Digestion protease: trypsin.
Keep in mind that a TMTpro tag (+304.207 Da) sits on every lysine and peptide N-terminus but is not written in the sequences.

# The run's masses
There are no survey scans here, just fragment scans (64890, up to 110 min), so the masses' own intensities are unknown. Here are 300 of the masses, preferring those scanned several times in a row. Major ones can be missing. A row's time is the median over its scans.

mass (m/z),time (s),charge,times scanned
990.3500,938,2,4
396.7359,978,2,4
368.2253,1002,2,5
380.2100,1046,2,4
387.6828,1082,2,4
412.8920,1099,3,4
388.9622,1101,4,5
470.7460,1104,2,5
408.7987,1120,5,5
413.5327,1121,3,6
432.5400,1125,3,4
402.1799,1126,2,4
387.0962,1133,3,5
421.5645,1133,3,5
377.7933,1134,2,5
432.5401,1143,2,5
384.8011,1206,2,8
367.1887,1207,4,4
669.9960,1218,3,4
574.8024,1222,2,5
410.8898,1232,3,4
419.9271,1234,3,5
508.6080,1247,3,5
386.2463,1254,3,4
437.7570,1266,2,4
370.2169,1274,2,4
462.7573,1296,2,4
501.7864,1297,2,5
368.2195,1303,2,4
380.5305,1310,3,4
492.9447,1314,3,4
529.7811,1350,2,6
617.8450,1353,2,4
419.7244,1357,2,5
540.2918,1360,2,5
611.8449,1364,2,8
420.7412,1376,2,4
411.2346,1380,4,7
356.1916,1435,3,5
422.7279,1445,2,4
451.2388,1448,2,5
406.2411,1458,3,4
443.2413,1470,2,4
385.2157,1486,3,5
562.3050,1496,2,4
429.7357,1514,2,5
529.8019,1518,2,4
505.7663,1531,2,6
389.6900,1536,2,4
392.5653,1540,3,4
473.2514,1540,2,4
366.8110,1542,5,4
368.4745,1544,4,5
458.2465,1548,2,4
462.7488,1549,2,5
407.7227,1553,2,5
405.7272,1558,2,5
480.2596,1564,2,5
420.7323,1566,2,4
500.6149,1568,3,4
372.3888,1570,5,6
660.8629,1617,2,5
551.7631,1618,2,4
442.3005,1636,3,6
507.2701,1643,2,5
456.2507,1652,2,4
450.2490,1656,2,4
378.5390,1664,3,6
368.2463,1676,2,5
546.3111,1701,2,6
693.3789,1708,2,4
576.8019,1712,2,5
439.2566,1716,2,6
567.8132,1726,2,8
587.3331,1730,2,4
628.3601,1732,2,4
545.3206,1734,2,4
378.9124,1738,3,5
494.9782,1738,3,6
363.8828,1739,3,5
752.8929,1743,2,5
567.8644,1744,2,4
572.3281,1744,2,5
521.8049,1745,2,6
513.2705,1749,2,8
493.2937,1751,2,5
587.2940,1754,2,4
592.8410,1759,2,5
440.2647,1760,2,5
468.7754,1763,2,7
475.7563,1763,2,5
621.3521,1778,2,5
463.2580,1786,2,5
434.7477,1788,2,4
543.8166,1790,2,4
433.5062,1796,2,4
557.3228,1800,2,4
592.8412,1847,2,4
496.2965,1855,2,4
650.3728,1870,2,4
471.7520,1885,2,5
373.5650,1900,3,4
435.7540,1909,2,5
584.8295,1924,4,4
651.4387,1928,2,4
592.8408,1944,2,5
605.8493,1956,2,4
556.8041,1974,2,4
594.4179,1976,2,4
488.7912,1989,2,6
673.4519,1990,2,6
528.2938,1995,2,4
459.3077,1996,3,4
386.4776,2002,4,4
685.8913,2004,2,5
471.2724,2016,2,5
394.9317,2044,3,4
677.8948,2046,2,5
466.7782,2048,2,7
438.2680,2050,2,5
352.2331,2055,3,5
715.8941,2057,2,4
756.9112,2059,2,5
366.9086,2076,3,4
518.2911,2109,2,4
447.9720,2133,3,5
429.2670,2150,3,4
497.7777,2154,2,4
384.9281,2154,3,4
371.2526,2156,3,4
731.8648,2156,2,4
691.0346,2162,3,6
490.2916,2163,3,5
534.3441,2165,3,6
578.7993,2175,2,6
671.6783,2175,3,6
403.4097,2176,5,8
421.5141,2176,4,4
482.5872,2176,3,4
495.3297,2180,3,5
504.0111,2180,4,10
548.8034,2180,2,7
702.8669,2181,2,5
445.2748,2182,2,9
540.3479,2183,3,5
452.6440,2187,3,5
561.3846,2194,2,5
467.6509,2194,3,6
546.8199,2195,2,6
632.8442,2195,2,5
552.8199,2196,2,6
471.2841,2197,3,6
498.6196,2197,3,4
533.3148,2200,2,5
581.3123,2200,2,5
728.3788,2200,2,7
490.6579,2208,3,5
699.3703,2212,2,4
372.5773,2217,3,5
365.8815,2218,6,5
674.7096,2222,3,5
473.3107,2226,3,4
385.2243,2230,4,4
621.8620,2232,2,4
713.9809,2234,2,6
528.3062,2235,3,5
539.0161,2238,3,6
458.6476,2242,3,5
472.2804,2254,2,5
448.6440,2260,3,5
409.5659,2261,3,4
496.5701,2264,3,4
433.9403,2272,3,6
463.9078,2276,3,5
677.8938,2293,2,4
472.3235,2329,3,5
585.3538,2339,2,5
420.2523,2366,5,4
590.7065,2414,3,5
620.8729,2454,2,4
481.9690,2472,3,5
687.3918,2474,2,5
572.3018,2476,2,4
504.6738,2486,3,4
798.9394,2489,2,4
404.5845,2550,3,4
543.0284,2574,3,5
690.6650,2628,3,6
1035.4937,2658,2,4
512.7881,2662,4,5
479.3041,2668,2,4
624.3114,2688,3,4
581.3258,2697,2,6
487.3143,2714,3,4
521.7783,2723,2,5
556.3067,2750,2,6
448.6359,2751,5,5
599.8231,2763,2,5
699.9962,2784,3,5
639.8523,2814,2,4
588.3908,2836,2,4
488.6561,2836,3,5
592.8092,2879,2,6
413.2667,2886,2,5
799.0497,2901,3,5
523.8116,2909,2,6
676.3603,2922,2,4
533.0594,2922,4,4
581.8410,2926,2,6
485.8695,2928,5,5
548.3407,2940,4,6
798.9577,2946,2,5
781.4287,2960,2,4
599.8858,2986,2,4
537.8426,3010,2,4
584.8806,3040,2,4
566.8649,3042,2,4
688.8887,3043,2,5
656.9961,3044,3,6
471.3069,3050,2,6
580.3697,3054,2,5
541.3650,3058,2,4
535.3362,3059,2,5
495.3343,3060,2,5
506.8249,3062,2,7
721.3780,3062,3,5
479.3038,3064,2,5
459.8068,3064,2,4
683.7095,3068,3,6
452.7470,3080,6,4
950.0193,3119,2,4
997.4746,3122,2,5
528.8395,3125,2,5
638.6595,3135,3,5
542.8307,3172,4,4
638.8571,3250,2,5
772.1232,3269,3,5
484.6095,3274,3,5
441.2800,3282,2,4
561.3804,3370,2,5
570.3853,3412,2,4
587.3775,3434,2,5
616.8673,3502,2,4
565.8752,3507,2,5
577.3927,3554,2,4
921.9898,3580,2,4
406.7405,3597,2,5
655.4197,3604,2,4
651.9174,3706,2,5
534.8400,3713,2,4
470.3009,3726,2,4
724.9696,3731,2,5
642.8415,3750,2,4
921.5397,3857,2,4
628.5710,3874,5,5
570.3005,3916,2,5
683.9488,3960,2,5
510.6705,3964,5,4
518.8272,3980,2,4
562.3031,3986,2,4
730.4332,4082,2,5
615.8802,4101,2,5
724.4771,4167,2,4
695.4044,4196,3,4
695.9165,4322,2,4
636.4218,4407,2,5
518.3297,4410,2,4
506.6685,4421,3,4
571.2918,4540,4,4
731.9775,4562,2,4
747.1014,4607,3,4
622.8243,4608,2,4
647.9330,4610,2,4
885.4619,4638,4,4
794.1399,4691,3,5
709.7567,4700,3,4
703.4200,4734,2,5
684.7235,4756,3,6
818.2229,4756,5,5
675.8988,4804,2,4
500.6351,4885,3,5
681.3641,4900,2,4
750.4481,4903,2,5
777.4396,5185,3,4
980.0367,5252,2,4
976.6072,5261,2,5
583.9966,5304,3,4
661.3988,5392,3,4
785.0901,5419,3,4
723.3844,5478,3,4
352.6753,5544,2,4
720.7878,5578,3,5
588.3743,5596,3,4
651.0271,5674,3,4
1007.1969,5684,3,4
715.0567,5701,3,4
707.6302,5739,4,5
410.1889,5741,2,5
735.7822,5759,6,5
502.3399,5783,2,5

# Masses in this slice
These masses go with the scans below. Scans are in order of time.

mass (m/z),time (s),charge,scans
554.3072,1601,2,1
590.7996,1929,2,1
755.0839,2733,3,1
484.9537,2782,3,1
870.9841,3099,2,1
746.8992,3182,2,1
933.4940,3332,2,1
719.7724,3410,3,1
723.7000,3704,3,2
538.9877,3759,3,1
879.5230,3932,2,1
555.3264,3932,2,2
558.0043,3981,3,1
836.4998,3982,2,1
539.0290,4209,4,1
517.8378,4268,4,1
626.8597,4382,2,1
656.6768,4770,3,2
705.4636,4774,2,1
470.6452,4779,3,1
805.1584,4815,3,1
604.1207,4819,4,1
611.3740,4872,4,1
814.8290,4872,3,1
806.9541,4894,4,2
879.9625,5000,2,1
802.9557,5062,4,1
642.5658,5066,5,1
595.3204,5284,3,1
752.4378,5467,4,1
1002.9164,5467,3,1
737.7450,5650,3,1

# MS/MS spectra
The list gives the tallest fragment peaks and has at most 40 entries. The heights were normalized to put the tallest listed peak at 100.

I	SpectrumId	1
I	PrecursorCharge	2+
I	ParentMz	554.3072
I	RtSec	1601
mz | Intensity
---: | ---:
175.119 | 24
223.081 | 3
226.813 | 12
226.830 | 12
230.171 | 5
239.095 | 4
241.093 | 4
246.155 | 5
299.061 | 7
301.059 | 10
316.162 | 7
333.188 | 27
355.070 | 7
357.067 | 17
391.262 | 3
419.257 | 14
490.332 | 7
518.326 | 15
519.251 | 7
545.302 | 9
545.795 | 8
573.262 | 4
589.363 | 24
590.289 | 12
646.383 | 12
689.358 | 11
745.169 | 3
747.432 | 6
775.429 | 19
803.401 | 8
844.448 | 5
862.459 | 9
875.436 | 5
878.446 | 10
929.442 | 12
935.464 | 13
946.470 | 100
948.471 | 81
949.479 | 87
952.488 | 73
Candidate sequences:
1. NVAGESAR [99%]
Explained peaks: 175.119 (y1), 246.155 (y2), 316.162 (y3-NH3), 333.188 (y3), 391.262 (a1), 419.257 (b1), 490.332 (a2), 518.326 (b2), 519.251 (y5), 545.302 (parent-H2O++), 545.795 (parent-NH3++), 573.262 (y6-NH3), 589.363 (b3), 590.289 (y6), 646.383 (b4), 689.358 (y7), 747.432 (a5), 775.429 (b5), 844.448 (b6-H2O), 862.459 (b6)

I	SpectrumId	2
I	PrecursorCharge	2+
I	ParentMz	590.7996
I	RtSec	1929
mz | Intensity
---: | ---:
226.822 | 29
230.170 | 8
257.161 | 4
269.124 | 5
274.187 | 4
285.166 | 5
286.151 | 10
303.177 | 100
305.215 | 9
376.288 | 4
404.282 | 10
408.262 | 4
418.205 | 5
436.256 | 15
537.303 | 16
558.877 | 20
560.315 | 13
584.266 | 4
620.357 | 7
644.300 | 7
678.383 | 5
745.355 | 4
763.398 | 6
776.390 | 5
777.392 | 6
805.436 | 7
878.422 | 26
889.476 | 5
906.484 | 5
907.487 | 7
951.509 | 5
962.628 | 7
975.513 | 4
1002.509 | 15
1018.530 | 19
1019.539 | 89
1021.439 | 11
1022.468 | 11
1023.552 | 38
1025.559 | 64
Candidate sequences:
1. MTPEDQR [95%]
Explained peaks: 285.166 (y2-H2O), 286.151 (y2-NH3), 303.177 (y2), 305.215 (tag ion), 408.262 (a1), 418.205 (y3), 436.256 (b1), 537.303 (b2), 644.300 (y5), 745.355 (y6), 763.398 (b4), 878.422 (b5)
Likely also present: VSEGQTVR, charge 2, m/z 590.34; its peaks: 274.187 (y2), 560.315 (y5), 620.357 (b3), 776.390 (y7), 805.436 (b5), 906.484 (b6)

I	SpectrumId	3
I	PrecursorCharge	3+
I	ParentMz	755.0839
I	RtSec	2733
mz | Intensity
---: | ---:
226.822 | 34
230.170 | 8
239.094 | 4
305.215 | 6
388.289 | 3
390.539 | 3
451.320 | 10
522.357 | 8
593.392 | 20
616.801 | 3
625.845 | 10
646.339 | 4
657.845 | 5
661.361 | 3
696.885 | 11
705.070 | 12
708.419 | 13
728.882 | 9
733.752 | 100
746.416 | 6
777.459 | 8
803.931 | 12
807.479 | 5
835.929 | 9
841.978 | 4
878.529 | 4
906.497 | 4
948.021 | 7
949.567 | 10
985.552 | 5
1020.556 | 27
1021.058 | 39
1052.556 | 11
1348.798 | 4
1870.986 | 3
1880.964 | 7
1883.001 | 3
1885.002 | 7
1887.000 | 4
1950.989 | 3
Candidate sequences:
1. M[Oxidation]EEGKDAAVDAAK [99%]
Explained peaks: 305.215 (tag ion), 451.320 (y1), 522.357 (y2), 593.392 (y3), 646.339 (b3-CH4SO), 657.845 (b6++), 708.419 (y4), 728.882 (b8++), 733.752 (parent-CH4SO+++), 777.459 (y10++), 807.479 (y5), 835.929 (b10++), 841.978 (y11++), 878.529 (y6), 906.497 (y12++), 949.567 (y7)

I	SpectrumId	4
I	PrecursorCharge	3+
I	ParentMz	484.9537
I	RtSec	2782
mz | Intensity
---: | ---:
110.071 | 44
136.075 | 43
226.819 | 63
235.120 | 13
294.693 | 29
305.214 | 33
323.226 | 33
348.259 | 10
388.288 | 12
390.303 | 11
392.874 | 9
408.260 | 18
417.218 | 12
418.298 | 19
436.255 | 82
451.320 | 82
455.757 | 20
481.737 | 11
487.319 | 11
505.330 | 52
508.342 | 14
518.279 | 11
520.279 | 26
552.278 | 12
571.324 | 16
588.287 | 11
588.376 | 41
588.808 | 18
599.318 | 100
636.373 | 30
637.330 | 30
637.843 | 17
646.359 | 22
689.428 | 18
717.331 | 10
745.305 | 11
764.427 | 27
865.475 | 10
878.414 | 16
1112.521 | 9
Candidate sequences:
1. LSMQTHK [99%]
Explained peaks: 110.071 (imm H), 294.693 (y2++), 305.214 (tag ion), 390.303 (a1), 418.298 (b1), 451.320 (y1), 487.319 (b2-H2O), 505.330 (b2), 518.279 (y6++), 588.376 (y2), 636.373 (b3), 689.428 (y3), 764.427 (b4), 865.475 (b5)

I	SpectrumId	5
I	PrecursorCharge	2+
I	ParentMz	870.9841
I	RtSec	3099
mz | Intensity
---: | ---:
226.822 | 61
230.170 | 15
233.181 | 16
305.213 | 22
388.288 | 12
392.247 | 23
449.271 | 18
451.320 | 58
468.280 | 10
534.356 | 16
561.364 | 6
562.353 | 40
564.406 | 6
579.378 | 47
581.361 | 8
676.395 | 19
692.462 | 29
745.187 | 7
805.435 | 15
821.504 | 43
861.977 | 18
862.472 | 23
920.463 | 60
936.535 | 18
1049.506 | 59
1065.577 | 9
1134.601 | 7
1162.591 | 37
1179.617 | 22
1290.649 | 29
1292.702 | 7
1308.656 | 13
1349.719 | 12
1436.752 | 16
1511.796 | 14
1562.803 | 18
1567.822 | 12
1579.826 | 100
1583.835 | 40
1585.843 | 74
Candidate sequences:
1. SGLNEDEIQK [99%]
Explained peaks: 305.213 (tag ion), 392.247 (b1), 449.271 (b2), 451.320 (y1), 534.356 (a3), 561.364 (y2-H2O), 562.353 (b3), 579.378 (y2), 676.395 (b4), 692.462 (y3), 805.435 (b5), 821.504 (y4), 861.977 (parent-H2O++), 862.472 (parent-NH3++), 920.463 (b6), 936.535 (y5), 1049.506 (b7), 1065.577 (y6), 1134.601 (a8), 1162.591 (b8), 1179.617 (y7), 1290.649 (b9), 1292.702 (y8), 1349.719 (y9)

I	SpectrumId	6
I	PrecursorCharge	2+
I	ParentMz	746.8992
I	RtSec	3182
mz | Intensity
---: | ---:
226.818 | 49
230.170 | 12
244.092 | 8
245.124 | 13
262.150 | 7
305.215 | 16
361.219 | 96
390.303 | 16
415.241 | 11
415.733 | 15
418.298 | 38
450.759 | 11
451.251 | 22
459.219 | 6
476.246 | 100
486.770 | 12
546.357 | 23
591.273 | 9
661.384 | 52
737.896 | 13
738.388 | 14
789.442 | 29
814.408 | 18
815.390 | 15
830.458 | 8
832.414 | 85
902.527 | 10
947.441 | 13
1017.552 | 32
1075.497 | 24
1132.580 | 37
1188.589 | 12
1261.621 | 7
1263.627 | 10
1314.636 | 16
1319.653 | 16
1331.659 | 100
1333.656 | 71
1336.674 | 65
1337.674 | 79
Candidate sequences:
1. LQDQIDDVSR [95%]
Explained peaks: 244.092 (internal-QD), 245.124 (y2-NH3), 262.150 (y2), 305.215 (tag ion), 361.219 (y3), 390.303 (a1), 418.298 (b1), 459.219 (y4-NH3), 476.246 (y4), 546.357 (b2), 591.273 (y5), 661.384 (b3), 737.896 (parent-H2O++), 738.388 (parent-NH3++), 789.442 (b4), 814.408 (y7-H2O), 815.390 (y7-NH3), 832.414 (y7), 902.527 (b5), 947.441 (y8), 1017.552 (b6), 1075.497 (y9), 1132.580 (b7)

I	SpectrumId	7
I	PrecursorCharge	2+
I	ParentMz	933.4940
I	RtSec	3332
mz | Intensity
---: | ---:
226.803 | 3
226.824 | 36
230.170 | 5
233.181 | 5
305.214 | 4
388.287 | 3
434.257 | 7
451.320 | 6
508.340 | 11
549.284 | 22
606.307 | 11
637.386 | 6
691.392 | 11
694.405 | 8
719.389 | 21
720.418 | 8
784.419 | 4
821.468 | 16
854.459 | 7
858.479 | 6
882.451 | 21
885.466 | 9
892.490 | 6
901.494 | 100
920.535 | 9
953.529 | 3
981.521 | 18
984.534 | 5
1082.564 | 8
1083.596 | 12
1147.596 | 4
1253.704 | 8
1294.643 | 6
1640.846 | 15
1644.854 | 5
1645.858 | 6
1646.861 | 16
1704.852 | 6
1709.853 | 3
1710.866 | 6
Candidate sequences:
1. EDGIYVTM[Oxidation]EGK [99%]
Explained peaks: 305.214 (tag ion), 434.257 (b1), 451.320 (y1), 508.340 (y2), 549.284 (b2), 606.307 (b3), 637.386 (y3), 691.392 (a4), 719.389 (b4), 720.418 (y4-CH4SO), 784.419 (y4), 821.468 (y5-CH4SO), 854.459 (a5), 882.451 (b5), 885.466 (y5), 901.494 (parent-CH4SO++), 920.535 (y6-CH4SO), 953.529 (a6), 981.521 (b6), 984.534 (y6), 1082.564 (b7), 1083.596 (y7-CH4SO), 1147.596 (y7), 1253.704 (y9-CH4SO), 1294.643 (b9-CH4SO)

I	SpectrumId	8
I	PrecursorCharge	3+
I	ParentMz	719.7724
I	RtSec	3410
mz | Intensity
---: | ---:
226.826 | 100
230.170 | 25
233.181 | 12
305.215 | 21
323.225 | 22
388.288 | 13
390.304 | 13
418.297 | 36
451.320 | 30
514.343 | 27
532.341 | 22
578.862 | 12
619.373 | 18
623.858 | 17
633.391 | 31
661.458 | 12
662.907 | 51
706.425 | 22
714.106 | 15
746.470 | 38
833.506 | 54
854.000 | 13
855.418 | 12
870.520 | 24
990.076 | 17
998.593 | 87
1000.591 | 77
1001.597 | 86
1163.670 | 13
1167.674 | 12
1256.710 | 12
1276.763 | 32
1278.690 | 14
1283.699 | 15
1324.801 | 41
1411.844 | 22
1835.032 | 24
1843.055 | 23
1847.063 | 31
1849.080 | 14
Candidate sequences:
1. LNTLSPAEGSKK [99%]
Explained peaks: 305.215 (tag ion), 390.304 (a1), 418.297 (b1), 451.320 (y1), 514.343 (y4++), 532.341 (b2), 578.862 (y5++), 633.391 (b3), 662.907 (y7++), 706.425 (y8++), 714.106 (parent-NH3+++), 746.470 (b4), 833.506 (b5), 854.000 (b11++), 870.520 (y11++), 1001.597 (b7), 1324.801 (y7), 1411.844 (y8)

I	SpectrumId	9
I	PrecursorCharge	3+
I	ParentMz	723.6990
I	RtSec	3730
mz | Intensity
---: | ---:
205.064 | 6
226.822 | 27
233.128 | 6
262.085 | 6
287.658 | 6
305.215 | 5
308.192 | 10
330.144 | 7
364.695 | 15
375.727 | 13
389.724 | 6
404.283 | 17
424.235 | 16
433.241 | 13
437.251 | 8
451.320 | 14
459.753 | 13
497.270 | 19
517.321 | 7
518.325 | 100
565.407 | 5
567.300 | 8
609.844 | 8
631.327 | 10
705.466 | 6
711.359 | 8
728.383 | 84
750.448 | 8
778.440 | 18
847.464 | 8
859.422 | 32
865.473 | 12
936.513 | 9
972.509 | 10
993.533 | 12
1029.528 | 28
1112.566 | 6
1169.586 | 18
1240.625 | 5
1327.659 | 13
Candidate sequences:
1. VNPYSAGM[Oxidation]GLMPGHVYR [99%]
Explained peaks: 205.064 (internal-GM[Oxidation]), 262.085 (internal-GM[Oxidation]G), 287.658 (y4++), 305.215 (tag ion), 364.695 (y6++), 404.283 (b1), 437.251 (y3), 518.325 (b2), 631.327 (y5), 711.359 (y6-NH3), 728.383 (y6), 750.448 (a4), 778.440 (b4), 847.464 (b5-H2O), 859.422 (y7), 865.473 (b5), 936.513 (b6), 972.509 (y8), 993.533 (b7), 1029.528 (y9), 1112.566 (y10-CH4SO), 1169.586 (y11-CH4SO), 1240.625 (y12-CH4SO), 1327.659 (y13-CH4SO)

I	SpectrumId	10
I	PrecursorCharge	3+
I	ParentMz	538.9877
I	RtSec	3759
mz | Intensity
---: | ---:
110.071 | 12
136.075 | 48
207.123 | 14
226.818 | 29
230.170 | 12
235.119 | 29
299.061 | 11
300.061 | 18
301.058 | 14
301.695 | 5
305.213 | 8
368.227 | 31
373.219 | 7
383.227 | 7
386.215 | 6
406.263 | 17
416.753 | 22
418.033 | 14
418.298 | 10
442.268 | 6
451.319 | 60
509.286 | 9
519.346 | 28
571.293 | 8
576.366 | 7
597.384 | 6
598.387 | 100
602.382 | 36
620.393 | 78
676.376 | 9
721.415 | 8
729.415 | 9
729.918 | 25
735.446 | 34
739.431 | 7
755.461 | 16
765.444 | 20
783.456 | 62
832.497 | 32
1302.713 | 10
Candidate sequences:
1. TLTYPHFK [99%]
Explained peaks: 110.071 (imm H), 136.075 (imm Y), 207.123 (internal-PH-CO), 235.119 (internal-PH), 305.213 (tag ion), 368.227 (y3++), 406.263 (b1), 416.753 (y4++), 451.319 (y1), 509.286 (b6++), 519.346 (b2), 598.387 (y2), 602.382 (b3-H2O), 620.393 (b3), 735.446 (y3), 755.461 (a4), 765.444 (b4-H2O), 783.456 (b4), 832.497 (y4)

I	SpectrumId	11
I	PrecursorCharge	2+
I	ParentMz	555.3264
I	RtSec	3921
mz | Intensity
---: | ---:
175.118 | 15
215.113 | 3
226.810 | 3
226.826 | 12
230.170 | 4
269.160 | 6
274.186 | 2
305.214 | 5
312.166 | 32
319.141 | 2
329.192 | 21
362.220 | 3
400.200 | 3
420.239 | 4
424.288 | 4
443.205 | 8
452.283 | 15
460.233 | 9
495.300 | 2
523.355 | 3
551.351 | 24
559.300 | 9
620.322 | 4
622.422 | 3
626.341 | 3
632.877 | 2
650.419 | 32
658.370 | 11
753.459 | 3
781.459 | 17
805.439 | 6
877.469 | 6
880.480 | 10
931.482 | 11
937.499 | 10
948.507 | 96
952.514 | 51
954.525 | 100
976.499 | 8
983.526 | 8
Candidate sequences:
1. FVVMPGR [99%]
Explained peaks: 175.118 (y1), 215.113 (y2-NH3), 305.214 (tag ion), 312.166 (y3-NH3), 329.192 (y3), 424.288 (a1), 443.205 (y4-NH3), 452.283 (b1), 460.233 (y4), 523.355 (a2), 551.351 (b2), 559.300 (y5), 622.422 (a3), 650.419 (b3), 658.370 (y6), 753.459 (a4), 781.459 (b4)

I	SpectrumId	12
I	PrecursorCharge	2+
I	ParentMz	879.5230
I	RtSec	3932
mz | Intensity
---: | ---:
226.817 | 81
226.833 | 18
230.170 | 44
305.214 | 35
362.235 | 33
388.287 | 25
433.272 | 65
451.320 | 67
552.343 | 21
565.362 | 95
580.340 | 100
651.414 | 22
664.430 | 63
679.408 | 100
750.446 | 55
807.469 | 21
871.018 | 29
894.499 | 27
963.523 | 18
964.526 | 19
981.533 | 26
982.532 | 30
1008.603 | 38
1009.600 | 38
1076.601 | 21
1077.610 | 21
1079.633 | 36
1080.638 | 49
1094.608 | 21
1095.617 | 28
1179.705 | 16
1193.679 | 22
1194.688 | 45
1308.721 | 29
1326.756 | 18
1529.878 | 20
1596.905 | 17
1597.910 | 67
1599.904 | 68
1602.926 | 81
Candidate sequences:
1. GAFVAGSSIVNK [99%]
Explained peaks: 305.214 (tag ion), 362.235 (b1), 433.272 (b2), 451.320 (y1), 552.343 (a3), 565.362 (y2), 580.340 (b3), 651.414 (a4), 664.430 (y3), 679.408 (b4), 750.446 (b5), 807.469 (b6), 894.499 (b7), 963.523 (b8-H2O), 964.526 (b8-H2O 13C), 981.533 (b8), 982.532 (b8 13C), 1008.603 (y7), 1009.600 (y7 13C), 1076.601 (b9-H2O), 1077.610 (b9-H2O 13C), 1079.633 (y8), 1094.608 (b9), 1193.679 (b10)

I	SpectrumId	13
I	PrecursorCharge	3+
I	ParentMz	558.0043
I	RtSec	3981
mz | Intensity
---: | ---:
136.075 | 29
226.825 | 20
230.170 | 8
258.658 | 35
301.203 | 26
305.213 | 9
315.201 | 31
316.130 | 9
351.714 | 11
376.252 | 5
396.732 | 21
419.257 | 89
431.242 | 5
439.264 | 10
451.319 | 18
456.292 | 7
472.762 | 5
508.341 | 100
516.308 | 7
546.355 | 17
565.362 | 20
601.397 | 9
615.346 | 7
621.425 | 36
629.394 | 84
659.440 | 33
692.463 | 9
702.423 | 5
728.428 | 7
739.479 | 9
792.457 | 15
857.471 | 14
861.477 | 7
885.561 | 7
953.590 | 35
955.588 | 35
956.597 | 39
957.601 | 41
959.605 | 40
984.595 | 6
Candidate sequences:
1. NPLYSTAIGK [99%]
Explained peaks: 136.075 (imm Y), 305.213 (tag ion), 419.257 (b1), 451.319 (y1), 508.341 (y2), 516.308 (b2), 601.397 (a3), 621.425 (y3), 629.394 (b3), 692.463 (y4), 792.457 (b4), 861.477 (b5-H2O)
Likely also present: AGILPIAR, charge 2, m/z 557.87; its peaks: 456.292 (y4), 546.355 (b3), 659.440 (b4), 739.479 (y7)

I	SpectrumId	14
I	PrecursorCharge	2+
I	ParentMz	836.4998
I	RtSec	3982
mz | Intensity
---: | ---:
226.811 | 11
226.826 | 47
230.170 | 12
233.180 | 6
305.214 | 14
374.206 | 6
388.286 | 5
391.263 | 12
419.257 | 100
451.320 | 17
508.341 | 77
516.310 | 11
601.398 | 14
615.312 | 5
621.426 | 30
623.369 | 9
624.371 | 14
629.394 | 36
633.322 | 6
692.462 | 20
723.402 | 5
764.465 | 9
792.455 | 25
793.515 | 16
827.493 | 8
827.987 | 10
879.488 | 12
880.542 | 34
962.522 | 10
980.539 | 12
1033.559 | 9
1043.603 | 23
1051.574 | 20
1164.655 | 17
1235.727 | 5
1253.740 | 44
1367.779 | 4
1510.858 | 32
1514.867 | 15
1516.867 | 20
The same neutral mass as scan 13, at another charge and at about the same time. Shared peaks include that scan's b1, b2, b3, b4, y1, y2, y3 and y4.
Candidate sequences:
1. NPLYSTAIGK [99%]
Explained peaks: 305.214 (tag ion), 374.206 (internal-PLY), 391.263 (a1), 419.257 (b1), 451.320 (y1), 508.341 (y2), 516.310 (b2), 601.398 (a3), 621.426 (y3), 629.394 (b3), 633.322 (internal-PLYSTA), 692.462 (y4), 764.465 (a4), 792.455 (b4), 793.515 (y5), 827.493 (parent-H2O++), 827.987 (parent-NH3++), 879.488 (b5), 880.542 (y6), 962.522 (b6-H2O), 980.539 (b6), 1033.559 (b7-H2O), 1043.603 (y7), 1051.574 (b7), 1164.655 (b8), 1235.727 (y9-H2O), 1253.740 (y9)

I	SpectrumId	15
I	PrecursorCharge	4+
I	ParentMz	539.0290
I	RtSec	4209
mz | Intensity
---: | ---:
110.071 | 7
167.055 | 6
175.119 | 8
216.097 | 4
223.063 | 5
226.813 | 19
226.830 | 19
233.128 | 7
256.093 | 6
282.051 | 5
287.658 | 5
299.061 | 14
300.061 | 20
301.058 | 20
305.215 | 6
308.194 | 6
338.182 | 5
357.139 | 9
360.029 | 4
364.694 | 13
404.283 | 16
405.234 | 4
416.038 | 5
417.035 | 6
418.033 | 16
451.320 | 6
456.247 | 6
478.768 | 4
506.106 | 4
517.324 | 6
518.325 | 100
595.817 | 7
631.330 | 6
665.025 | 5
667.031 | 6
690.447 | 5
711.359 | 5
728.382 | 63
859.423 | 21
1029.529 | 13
Relative to scan 9, this peptide measures about 15.99 Da lighter. Shared peaks include that scan's b1, b2, y4++, y5, y6, y6++, y7 and y9.
Candidate sequences:
1. VNPYSAGMGLMPGHVYR [99%]
Explained peaks: 110.071 (imm H), 175.119 (y1), 216.097 (internal-SAG), 287.658 (y4++), 305.215 (tag ion), 338.182 (y2), 364.694 (y6++), 404.283 (b1), 518.325 (b2), 631.330 (y5), 711.359 (y6-NH3), 728.382 (y6), 859.423 (y7), 1029.529 (y9)

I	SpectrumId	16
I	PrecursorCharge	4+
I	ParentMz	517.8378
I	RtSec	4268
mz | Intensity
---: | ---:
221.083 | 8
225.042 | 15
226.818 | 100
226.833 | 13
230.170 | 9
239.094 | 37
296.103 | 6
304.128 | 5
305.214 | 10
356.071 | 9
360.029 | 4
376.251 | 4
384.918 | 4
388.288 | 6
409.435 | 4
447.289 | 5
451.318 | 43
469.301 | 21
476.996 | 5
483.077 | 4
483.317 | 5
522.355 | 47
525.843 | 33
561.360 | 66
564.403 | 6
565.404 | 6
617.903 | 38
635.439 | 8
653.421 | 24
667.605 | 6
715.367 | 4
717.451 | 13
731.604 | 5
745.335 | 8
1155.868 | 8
Candidate sequences:
1. AKELALAQIAK [99%]
Explained peaks: 305.214 (tag ion), 376.251 (b1), 451.318 (y1), 469.301 (b3++), 522.355 (y2), 525.843 (b4++), 561.360 (b5++), 617.903 (b6++), 635.439 (y3), 653.421 (b7++), 717.451 (b8++)

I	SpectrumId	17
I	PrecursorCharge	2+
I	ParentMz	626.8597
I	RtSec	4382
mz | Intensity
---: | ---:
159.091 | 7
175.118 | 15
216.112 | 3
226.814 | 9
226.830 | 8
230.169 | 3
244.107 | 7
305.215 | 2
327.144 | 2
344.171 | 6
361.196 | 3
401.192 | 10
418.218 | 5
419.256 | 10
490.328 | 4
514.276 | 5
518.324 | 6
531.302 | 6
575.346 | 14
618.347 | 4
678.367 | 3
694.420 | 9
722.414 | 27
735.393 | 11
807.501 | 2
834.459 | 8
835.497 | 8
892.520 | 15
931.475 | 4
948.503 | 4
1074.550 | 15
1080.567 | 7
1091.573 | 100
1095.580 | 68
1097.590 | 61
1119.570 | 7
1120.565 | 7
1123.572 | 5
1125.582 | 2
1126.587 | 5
Candidate sequences:
1. NVGFIGWR [99%]
Explained peaks: 159.091 (imm W), 175.118 (y1), 305.215 (tag ion), 344.171 (y2-NH3), 361.196 (y2), 401.192 (y3-NH3), 418.218 (y3), 419.256 (b1), 490.328 (a2), 514.276 (y4-NH3), 518.324 (b2), 531.302 (y4), 575.346 (b3), 618.347 (parent-NH3++), 678.367 (y5), 694.420 (a4), 722.414 (b4), 735.393 (y6), 807.501 (a5), 834.459 (y7), 835.497 (b5), 892.520 (b6)

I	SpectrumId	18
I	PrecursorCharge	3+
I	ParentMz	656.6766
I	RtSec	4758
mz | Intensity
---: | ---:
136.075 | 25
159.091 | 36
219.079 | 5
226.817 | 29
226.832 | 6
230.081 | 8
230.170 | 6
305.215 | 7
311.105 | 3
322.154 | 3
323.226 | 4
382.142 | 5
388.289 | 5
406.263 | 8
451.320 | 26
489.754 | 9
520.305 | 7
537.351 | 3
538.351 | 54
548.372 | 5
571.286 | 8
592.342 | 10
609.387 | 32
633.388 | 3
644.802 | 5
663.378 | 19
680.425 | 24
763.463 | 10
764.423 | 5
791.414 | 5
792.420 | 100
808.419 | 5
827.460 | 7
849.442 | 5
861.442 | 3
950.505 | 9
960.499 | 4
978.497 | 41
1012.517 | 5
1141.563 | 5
Candidate sequences:
1. TWAEWYM[Oxidation]AASK [99%]
Explained peaks: 136.075 (imm Y), 159.091 (imm W), 219.079 (internal-M[Oxidation]A), 305.215 (tag ion), 311.105 (internal-YM[Oxidation]), 382.142 (internal-YM[Oxidation]A), 406.263 (b1), 451.320 (y1), 538.351 (y2), 592.342 (b2), 609.387 (y3), 663.378 (b3), 680.425 (y4), 763.463 (y5-CH4SO), 764.423 (a4), 792.420 (b4), 827.460 (y5), 950.505 (a5), 978.497 (b5), 1141.563 (b6)

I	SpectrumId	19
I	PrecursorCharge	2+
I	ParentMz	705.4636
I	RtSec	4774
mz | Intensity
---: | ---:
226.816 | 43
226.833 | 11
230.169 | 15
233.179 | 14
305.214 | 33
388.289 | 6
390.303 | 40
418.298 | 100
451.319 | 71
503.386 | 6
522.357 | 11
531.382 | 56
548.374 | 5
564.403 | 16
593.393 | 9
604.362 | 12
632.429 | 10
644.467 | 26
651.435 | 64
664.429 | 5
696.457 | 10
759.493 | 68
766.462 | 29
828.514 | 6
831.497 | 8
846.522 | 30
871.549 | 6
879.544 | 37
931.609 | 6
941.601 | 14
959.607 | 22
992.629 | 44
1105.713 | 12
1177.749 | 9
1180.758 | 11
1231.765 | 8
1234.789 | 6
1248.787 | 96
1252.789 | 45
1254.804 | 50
Candidate sequences:
1. IILDSIK [99%]
Explained peaks: 305.214 (tag ion), 390.303 (a1), 418.298 (b1), 451.319 (y1), 503.386 (a2), 531.382 (b2), 564.403 (y2), 644.467 (b3), 651.435 (y3), 696.457 (parent-H2O++), 759.493 (b4), 766.462 (y4), 828.514 (b5-H2O), 846.522 (b5), 879.544 (y5), 931.609 (a6), 941.601 (b6-H2O), 959.607 (b6), 992.629 (y6)

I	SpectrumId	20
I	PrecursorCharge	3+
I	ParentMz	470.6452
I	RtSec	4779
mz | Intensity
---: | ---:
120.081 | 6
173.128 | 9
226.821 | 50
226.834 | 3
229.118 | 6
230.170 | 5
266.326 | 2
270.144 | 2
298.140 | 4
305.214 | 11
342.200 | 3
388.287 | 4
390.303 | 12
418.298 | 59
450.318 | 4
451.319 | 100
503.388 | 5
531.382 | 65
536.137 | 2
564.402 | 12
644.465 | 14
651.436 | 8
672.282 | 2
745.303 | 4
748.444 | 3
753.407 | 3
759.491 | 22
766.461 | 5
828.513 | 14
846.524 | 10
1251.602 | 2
The same neutral mass as scan 19, in a different charge state and at about the same time. Recurring here: that scan's b2, b3, b4, b5, y1, y2, y3 and y4.
Candidate sequences:
1. IILDSIK [99%]
Explained peaks: 229.118 (internal-LD), 305.214 (tag ion), 342.200 (internal-ILD), 390.303 (a1), 418.298 (b1), 451.319 (y1), 503.388 (a2), 531.382 (b2), 564.402 (y2), 644.465 (b3), 651.436 (y3), 748.444 (y4-H2O), 759.491 (b4), 766.461 (y4), 828.513 (b5-H2O), 846.524 (b5)

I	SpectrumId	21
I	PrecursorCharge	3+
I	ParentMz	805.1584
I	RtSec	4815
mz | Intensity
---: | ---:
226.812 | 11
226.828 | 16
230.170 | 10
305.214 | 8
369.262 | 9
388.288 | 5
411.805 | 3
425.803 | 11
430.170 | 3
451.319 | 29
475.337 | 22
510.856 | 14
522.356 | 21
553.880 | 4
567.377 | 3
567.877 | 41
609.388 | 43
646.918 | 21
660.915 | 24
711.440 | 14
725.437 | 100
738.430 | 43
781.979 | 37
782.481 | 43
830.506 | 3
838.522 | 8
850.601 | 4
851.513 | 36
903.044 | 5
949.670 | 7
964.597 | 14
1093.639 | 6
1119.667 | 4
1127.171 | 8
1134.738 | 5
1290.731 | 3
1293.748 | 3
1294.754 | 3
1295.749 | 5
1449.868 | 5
Candidate sequences:
1. KIVANWEIIESAK [99%]
Explained peaks: 305.214 (tag ion), 369.262 (b1++), 425.803 (b2++), 430.170 (internal-NWE), 451.319 (y1), 475.337 (b3++), 510.856 (b4++), 522.356 (y2), 567.877 (b5++), 609.388 (y3), 660.915 (b6++), 725.437 (b7++), 738.430 (y4), 781.979 (b8++), 782.481 (b8++ 13C), 838.522 (b9++), 850.601 (b2), 851.513 (y5), 903.044 (b10++), 949.670 (b3), 964.597 (y6), 1093.639 (y7), 1134.738 (b5), 1449.868 (b7)

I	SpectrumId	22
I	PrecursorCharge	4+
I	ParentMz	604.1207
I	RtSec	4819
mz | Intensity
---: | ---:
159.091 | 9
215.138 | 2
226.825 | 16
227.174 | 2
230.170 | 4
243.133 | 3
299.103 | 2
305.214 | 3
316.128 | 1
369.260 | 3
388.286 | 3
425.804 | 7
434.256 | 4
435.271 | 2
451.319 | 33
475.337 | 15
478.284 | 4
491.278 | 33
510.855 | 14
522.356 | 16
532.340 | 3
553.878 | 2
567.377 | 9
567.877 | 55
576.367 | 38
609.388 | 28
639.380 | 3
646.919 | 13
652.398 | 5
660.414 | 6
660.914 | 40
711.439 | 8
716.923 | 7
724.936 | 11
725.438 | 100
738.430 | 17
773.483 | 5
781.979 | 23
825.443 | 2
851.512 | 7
The same neutral mass as scan 21, in a different charge state and at about the same time. Recurring here: scan 21's b6++, b7++, b8++, y1, y2, y3, y4 and y5.
Candidate sequences:
1. KIVANWEIIESAK [99%]
Explained peaks: 159.091 (imm W), 215.138 (internal-EI-CO), 227.174 (internal-II), 243.133 (internal-EI), 305.214 (tag ion), 316.128 (internal-WE), 369.260 (b1++), 425.804 (b2++), 451.319 (y1), 475.337 (b3++), 510.855 (b4++), 522.356 (y2), 567.877 (b5++), 609.388 (y3), 652.398 (b6-NH3++), 660.914 (b6++), 716.923 (b7-NH3++), 725.438 (b7++), 738.430 (y4), 781.979 (b8++), 851.512 (y5)

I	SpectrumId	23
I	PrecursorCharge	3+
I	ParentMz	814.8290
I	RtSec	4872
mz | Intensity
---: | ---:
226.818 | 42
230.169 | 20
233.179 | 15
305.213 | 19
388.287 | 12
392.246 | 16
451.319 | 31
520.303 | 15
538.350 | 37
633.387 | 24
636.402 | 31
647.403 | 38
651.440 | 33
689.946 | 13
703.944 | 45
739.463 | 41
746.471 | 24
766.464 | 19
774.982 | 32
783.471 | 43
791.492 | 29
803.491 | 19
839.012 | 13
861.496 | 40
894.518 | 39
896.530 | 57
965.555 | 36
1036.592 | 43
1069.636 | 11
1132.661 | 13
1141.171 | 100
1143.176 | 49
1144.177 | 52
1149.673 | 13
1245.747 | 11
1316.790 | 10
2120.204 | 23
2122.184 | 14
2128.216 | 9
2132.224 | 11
Candidate sequences:
1. SQLIDKIAAGADISK [99%]
Explained peaks: 305.213 (tag ion), 392.246 (b1), 451.319 (y1), 520.303 (b2), 538.350 (y2), 633.387 (b3), 647.403 (b6++), 651.440 (y3), 703.944 (b7++), 739.463 (b8++), 746.471 (b4), 766.464 (y4), 774.982 (b9++), 791.492 (y10++), 803.491 (b10++), 839.012 (b11++), 861.496 (b5), 894.518 (y6), 896.530 (b12++), 965.555 (y7), 1036.592 (y8), 1149.673 (y9)

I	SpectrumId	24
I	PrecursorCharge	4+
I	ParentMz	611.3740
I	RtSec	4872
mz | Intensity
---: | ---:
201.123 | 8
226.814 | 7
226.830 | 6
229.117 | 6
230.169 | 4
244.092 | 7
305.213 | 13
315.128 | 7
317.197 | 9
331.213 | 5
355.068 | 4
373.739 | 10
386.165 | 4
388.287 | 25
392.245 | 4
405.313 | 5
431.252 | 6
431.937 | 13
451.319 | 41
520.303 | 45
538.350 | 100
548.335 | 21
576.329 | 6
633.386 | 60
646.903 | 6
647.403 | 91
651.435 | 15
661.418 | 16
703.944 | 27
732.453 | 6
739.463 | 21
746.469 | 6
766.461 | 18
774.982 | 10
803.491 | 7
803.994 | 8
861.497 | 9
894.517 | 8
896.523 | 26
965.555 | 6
Same neutral mass as scan 23, at another charge and at about the same time. Recurring here: that scan's b10++, b12++, y1, y2, y3, y4, y6 and y7.
Candidate sequences:
1. SQLIDKIAAGADISK [99%]
Explained peaks: 201.123 (internal-IS), 229.117 (internal-ID), 244.092 (internal-GAD), 305.213 (tag ion), 315.128 (internal-AGAD), 392.245 (b1), 451.319 (y1), 520.303 (b2), 538.350 (y2), 548.335 (internal-DK), 633.386 (b3), 647.403 (b6++), 651.435 (y3), 661.418 (internal-IDK), 703.944 (b7++), 732.453 (internal-DKIA), 739.463 (b8++), 746.469 (b4), 766.461 (y4), 774.982 (b9++), 803.491 (b10++), 803.994 (b10++ 13C), 861.497 (b5), 894.517 (y6), 896.523 (b12++), 965.555 (y7)

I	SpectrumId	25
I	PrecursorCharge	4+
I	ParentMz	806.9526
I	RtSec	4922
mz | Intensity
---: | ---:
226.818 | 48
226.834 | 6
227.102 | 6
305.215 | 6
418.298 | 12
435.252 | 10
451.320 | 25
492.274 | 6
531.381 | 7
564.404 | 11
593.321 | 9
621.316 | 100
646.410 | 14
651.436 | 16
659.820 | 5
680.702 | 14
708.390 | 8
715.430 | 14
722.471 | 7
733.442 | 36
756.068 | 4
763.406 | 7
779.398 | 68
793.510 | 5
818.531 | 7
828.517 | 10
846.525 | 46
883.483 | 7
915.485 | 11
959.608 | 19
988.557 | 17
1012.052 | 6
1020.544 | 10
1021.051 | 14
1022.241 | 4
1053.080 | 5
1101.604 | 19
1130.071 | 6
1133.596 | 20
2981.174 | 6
Candidate sequences:
1. LIDSIIPEPLGGAHRNPEAM[Oxidation]AASLK [99%]
Explained peaks: 227.102 (internal-PE), 305.215 (tag ion), 418.298 (b1), 451.320 (y1), 531.381 (b2), 564.404 (y2), 646.410 (b3), 651.436 (y3), 680.702 (y17+++), 715.430 (b4-H2O), 722.471 (y4), 733.442 (b4), 756.068 (y19+++), 793.510 (y5), 818.531 (a5), 828.517 (b5-H2O), 846.525 (b5), 883.483 (y15-CH4SO++), 915.485 (y15++), 959.608 (b6), 988.557 (y17-CH4SO++), 1020.544 (y17++), 1021.051 (y17++ 13C), 1101.604 (y19-CH4SO++), 1133.596 (y19++)

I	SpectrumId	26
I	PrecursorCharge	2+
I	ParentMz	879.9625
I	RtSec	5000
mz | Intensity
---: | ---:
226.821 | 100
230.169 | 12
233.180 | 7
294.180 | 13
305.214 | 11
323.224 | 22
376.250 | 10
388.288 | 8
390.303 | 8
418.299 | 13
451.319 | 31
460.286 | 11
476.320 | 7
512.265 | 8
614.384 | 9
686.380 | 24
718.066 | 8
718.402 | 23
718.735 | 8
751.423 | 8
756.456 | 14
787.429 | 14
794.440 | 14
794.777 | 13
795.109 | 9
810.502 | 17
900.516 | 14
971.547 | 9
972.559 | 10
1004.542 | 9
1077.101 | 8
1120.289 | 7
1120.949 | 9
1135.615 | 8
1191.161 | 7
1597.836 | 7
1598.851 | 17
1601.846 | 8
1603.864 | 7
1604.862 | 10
Candidate sequences: unassigned

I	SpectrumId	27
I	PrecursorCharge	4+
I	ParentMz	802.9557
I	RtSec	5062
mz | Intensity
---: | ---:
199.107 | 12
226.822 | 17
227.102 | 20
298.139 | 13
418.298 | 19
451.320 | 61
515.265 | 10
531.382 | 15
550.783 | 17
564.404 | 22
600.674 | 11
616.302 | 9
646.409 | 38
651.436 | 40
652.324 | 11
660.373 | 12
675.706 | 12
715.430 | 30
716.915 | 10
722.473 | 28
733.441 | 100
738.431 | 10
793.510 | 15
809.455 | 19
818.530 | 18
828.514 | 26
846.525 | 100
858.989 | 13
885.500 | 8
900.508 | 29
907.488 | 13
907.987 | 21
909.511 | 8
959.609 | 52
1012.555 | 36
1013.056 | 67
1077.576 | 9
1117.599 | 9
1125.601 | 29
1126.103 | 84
Against scan 25, the neutral mass is about 15.99 Da lighter. The peaks in common include scan 25's b4, b5, b6, y1, y2, y3, y4 and y5. Shifted by that mass, divided by the ion's charge: that scan's y15++ to 907.488, y17++ to 1012.555, y19++ to 1125.601.
Candidate sequences:
1. LIDSIIPEPLGGAHRNPEAMAASLK [99%]
Explained peaks: 199.107 (internal-PE-CO), 227.102 (internal-PE), 298.139 (internal-PEA), 418.298 (b1), 451.320 (y1), 531.382 (b2), 564.404 (y2), 646.409 (b3), 651.436 (y3), 715.430 (b4-H2O), 722.473 (y4), 733.441 (b4), 793.510 (y5), 818.530 (a5), 828.514 (b5-H2O), 846.525 (b5), 907.488 (y15++), 907.987 (y15++ 13C), 959.609 (b6), 1012.555 (y17++), 1013.056 (y17++ 13C), 1125.601 (y19++)

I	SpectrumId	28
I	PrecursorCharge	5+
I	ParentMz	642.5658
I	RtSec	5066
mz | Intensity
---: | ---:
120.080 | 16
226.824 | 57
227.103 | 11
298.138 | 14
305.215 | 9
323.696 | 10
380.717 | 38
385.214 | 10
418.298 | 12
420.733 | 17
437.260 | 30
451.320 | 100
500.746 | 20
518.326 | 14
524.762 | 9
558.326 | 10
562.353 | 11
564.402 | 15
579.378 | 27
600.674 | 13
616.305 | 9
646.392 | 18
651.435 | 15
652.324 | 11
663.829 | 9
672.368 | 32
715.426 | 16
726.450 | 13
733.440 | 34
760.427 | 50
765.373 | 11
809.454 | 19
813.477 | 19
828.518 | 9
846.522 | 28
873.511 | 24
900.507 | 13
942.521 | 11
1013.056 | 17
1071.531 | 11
The same neutral mass as scan 27, at another charge and at about the same time. The peaks in common include scan 27's b1, b4, b5, y1, y2 and y3.
Candidate sequences:
1. LIDSIIPEPLGGAHRNPEAMAASLK [90%]
Explained peaks: 298.138 (internal-PEA), 305.215 (tag ion), 418.298 (b1), 451.320 (y1), 564.402 (y2), 651.435 (y3), 715.426 (b4-H2O), 733.440 (b4), 828.518 (b5-H2O), 846.522 (b5)
Likely also present: NVQNLLESFQK, charge 3, m/z 643.37; its peaks: 518.326 (b2), 579.378 (y2), 726.450 (y3), 760.427 (b4), 813.477 (y4), 873.511 (b5), 942.521 (y5)

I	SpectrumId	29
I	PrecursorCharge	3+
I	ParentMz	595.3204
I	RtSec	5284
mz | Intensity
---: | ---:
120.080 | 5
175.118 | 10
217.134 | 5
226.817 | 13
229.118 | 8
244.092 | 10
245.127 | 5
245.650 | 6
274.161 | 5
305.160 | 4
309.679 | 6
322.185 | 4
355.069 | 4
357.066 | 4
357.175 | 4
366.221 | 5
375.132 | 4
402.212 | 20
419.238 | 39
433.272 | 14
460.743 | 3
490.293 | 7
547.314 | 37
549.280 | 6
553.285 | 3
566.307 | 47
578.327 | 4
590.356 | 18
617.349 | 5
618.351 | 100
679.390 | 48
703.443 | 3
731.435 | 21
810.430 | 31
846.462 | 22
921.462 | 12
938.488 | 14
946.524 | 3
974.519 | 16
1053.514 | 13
Candidate sequences:
1. QGGALDQMLFPFR [99%]
Explained peaks: 120.080 (imm F), 175.118 (y1), 217.134 (internal-FP-CO), 229.118 (internal-LD), 244.092 (internal-DQ), 245.127 (internal-FP), 305.160 (y2-NH3), 322.185 (y2), 357.175 (internal-LDQ), 375.132 (internal-DQM), 402.212 (y3-NH3), 419.238 (y3), 433.272 (b1), 490.293 (b2), 547.314 (b3), 549.280 (y4-NH3), 566.307 (y4), 590.356 (a4), 618.351 (b4), 679.390 (y5), 703.443 (a5), 731.435 (b5), 810.430 (y6), 846.462 (b6), 921.462 (y7-NH3), 938.488 (y7), 946.524 (a7), 974.519 (b7), 1053.514 (y8)

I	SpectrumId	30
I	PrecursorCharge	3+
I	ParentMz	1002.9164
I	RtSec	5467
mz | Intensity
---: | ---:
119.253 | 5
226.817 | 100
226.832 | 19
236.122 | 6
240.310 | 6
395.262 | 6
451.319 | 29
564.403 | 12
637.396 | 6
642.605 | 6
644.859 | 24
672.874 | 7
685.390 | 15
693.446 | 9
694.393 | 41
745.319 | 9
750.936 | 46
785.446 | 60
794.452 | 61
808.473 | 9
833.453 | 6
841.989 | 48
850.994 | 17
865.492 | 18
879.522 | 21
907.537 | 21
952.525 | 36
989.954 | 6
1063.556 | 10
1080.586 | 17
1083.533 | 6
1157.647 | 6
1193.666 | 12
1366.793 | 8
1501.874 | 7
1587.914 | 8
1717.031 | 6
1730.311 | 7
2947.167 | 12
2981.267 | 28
Candidate sequences:
1. SRPELVNSTVISLLLQSGDELK [99%]
Explained peaks: 451.319 (y1), 564.403 (y2), 644.859 (b9++), 685.390 (b10-H2O++), 693.446 (y3), 694.393 (b10++), 750.936 (b11++), 785.446 (b12-H2O++), 794.452 (b12++), 808.473 (y4), 841.989 (b13-H2O++), 850.994 (b13++), 865.492 (y5), 907.537 (b14++), 952.525 (y6), 1063.556 (y7-NH3), 1080.586 (y7), 1157.647 (b19++), 1193.666 (y8)

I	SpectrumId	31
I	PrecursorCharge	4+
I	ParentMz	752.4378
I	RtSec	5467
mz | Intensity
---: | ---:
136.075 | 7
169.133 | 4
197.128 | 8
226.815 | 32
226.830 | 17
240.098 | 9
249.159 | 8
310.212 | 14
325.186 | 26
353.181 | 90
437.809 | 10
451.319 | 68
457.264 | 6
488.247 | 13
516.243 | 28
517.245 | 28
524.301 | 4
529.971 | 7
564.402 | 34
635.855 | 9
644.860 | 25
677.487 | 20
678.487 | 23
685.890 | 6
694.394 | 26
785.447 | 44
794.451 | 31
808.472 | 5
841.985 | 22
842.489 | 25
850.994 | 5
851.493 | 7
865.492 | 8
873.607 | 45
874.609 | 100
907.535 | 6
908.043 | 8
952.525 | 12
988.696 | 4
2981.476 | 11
The same neutral mass as scan 30, at another charge and at about the same time. Shared peaks include that scan's b12++, b13++, b14++, y1, y2, y4, y5 and y6.
Candidate sequences:
1. SRPELVNSTVISLLLQSGDELK [90%]
Explained peaks: 451.319 (y1), 564.402 (y2), 635.855 (b9-H2O++), 644.860 (b9++), 694.394 (b10++), 785.447 (b12-H2O++), 794.451 (b12++), 808.472 (y4), 841.985 (b13-H2O++), 842.489 (b13-H2O++ 13C), 850.994 (b13++), 851.493 (y13-NH3++), 865.492 (y5), 907.535 (b14++), 908.043 (b14++ 13C), 952.525 (y6)

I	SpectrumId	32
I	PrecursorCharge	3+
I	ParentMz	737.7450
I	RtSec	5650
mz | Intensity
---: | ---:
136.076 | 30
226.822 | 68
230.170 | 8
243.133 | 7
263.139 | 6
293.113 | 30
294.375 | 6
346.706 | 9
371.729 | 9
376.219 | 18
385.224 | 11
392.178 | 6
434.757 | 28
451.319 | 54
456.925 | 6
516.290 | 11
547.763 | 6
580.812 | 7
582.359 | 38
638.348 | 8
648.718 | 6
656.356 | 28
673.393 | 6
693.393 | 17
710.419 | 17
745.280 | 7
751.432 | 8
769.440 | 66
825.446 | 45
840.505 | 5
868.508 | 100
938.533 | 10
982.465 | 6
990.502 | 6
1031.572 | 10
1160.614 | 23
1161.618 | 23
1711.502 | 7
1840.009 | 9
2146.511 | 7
Candidate sequences:
1. TYSIVYELIDQMK [99%]
Explained peaks: 136.076 (imm Y), 243.133 (internal-EL), 263.139 (internal-VY), 293.113 (internal-YE), 392.178 (internal-VYE), 451.319 (y1), 582.359 (y2), 638.348 (b3-H2O), 656.356 (b3), 693.393 (y3-NH3), 710.419 (y3), 751.432 (b4-H2O), 769.440 (b4), 825.446 (y4), 868.508 (b5), 938.533 (y5), 1031.572 (b6), 1160.614 (b7), 1161.618 (b7 13C)

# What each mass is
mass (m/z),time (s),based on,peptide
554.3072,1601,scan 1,NVAGESAR
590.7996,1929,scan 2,MTPEDQR
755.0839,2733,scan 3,M[Oxidation]EEGKDAAVDAAK
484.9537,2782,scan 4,LSMQTHK
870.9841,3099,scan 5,SGLNEDEIQK
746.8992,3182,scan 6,LQDQIDDVSR
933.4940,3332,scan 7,EDGIYVTM[Oxidation]EGK
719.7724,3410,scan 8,LNTLSPAEGSKK
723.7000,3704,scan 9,VNPYSAGM[Oxidation]GLMPGHVYR
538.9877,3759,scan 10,TLTYPHFK
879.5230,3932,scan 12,GAFVAGSSIVNK
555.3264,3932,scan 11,FVVMPGR
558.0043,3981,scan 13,NPLYSTAIGK
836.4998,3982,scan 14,NPLYSTAIGK
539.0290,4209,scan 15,VNPYSAGMGLMPGHVYR
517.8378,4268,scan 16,AKELALAQIAK
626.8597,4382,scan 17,NVGFIGWR
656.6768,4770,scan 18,TWAEWYM[Oxidation]AASK
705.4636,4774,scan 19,IILDSIK
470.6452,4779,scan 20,IILDSIK
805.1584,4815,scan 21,KIVANWEIIESAK
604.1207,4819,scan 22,KIVANWEIIESAK
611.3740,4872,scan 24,SQLIDKIAAGADISK
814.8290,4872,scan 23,SQLIDKIAAGADISK
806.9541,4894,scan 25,LIDSIIPEPLGGAHRNPEAM[Oxidation]AASLK
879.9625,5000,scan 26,unknown
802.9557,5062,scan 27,LIDSIIPEPLGGAHRNPEAMAASLK
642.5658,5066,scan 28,LIDSIIPEPLGGAHRNPEAMAASLK
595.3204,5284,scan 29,QGGALDQMLFPFR
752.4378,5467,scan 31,SRPELVNSTVISLLLQSGDELK
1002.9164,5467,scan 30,SRPELVNSTVISLLLQSGDELK
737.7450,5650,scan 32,TYSIVYELIDQMK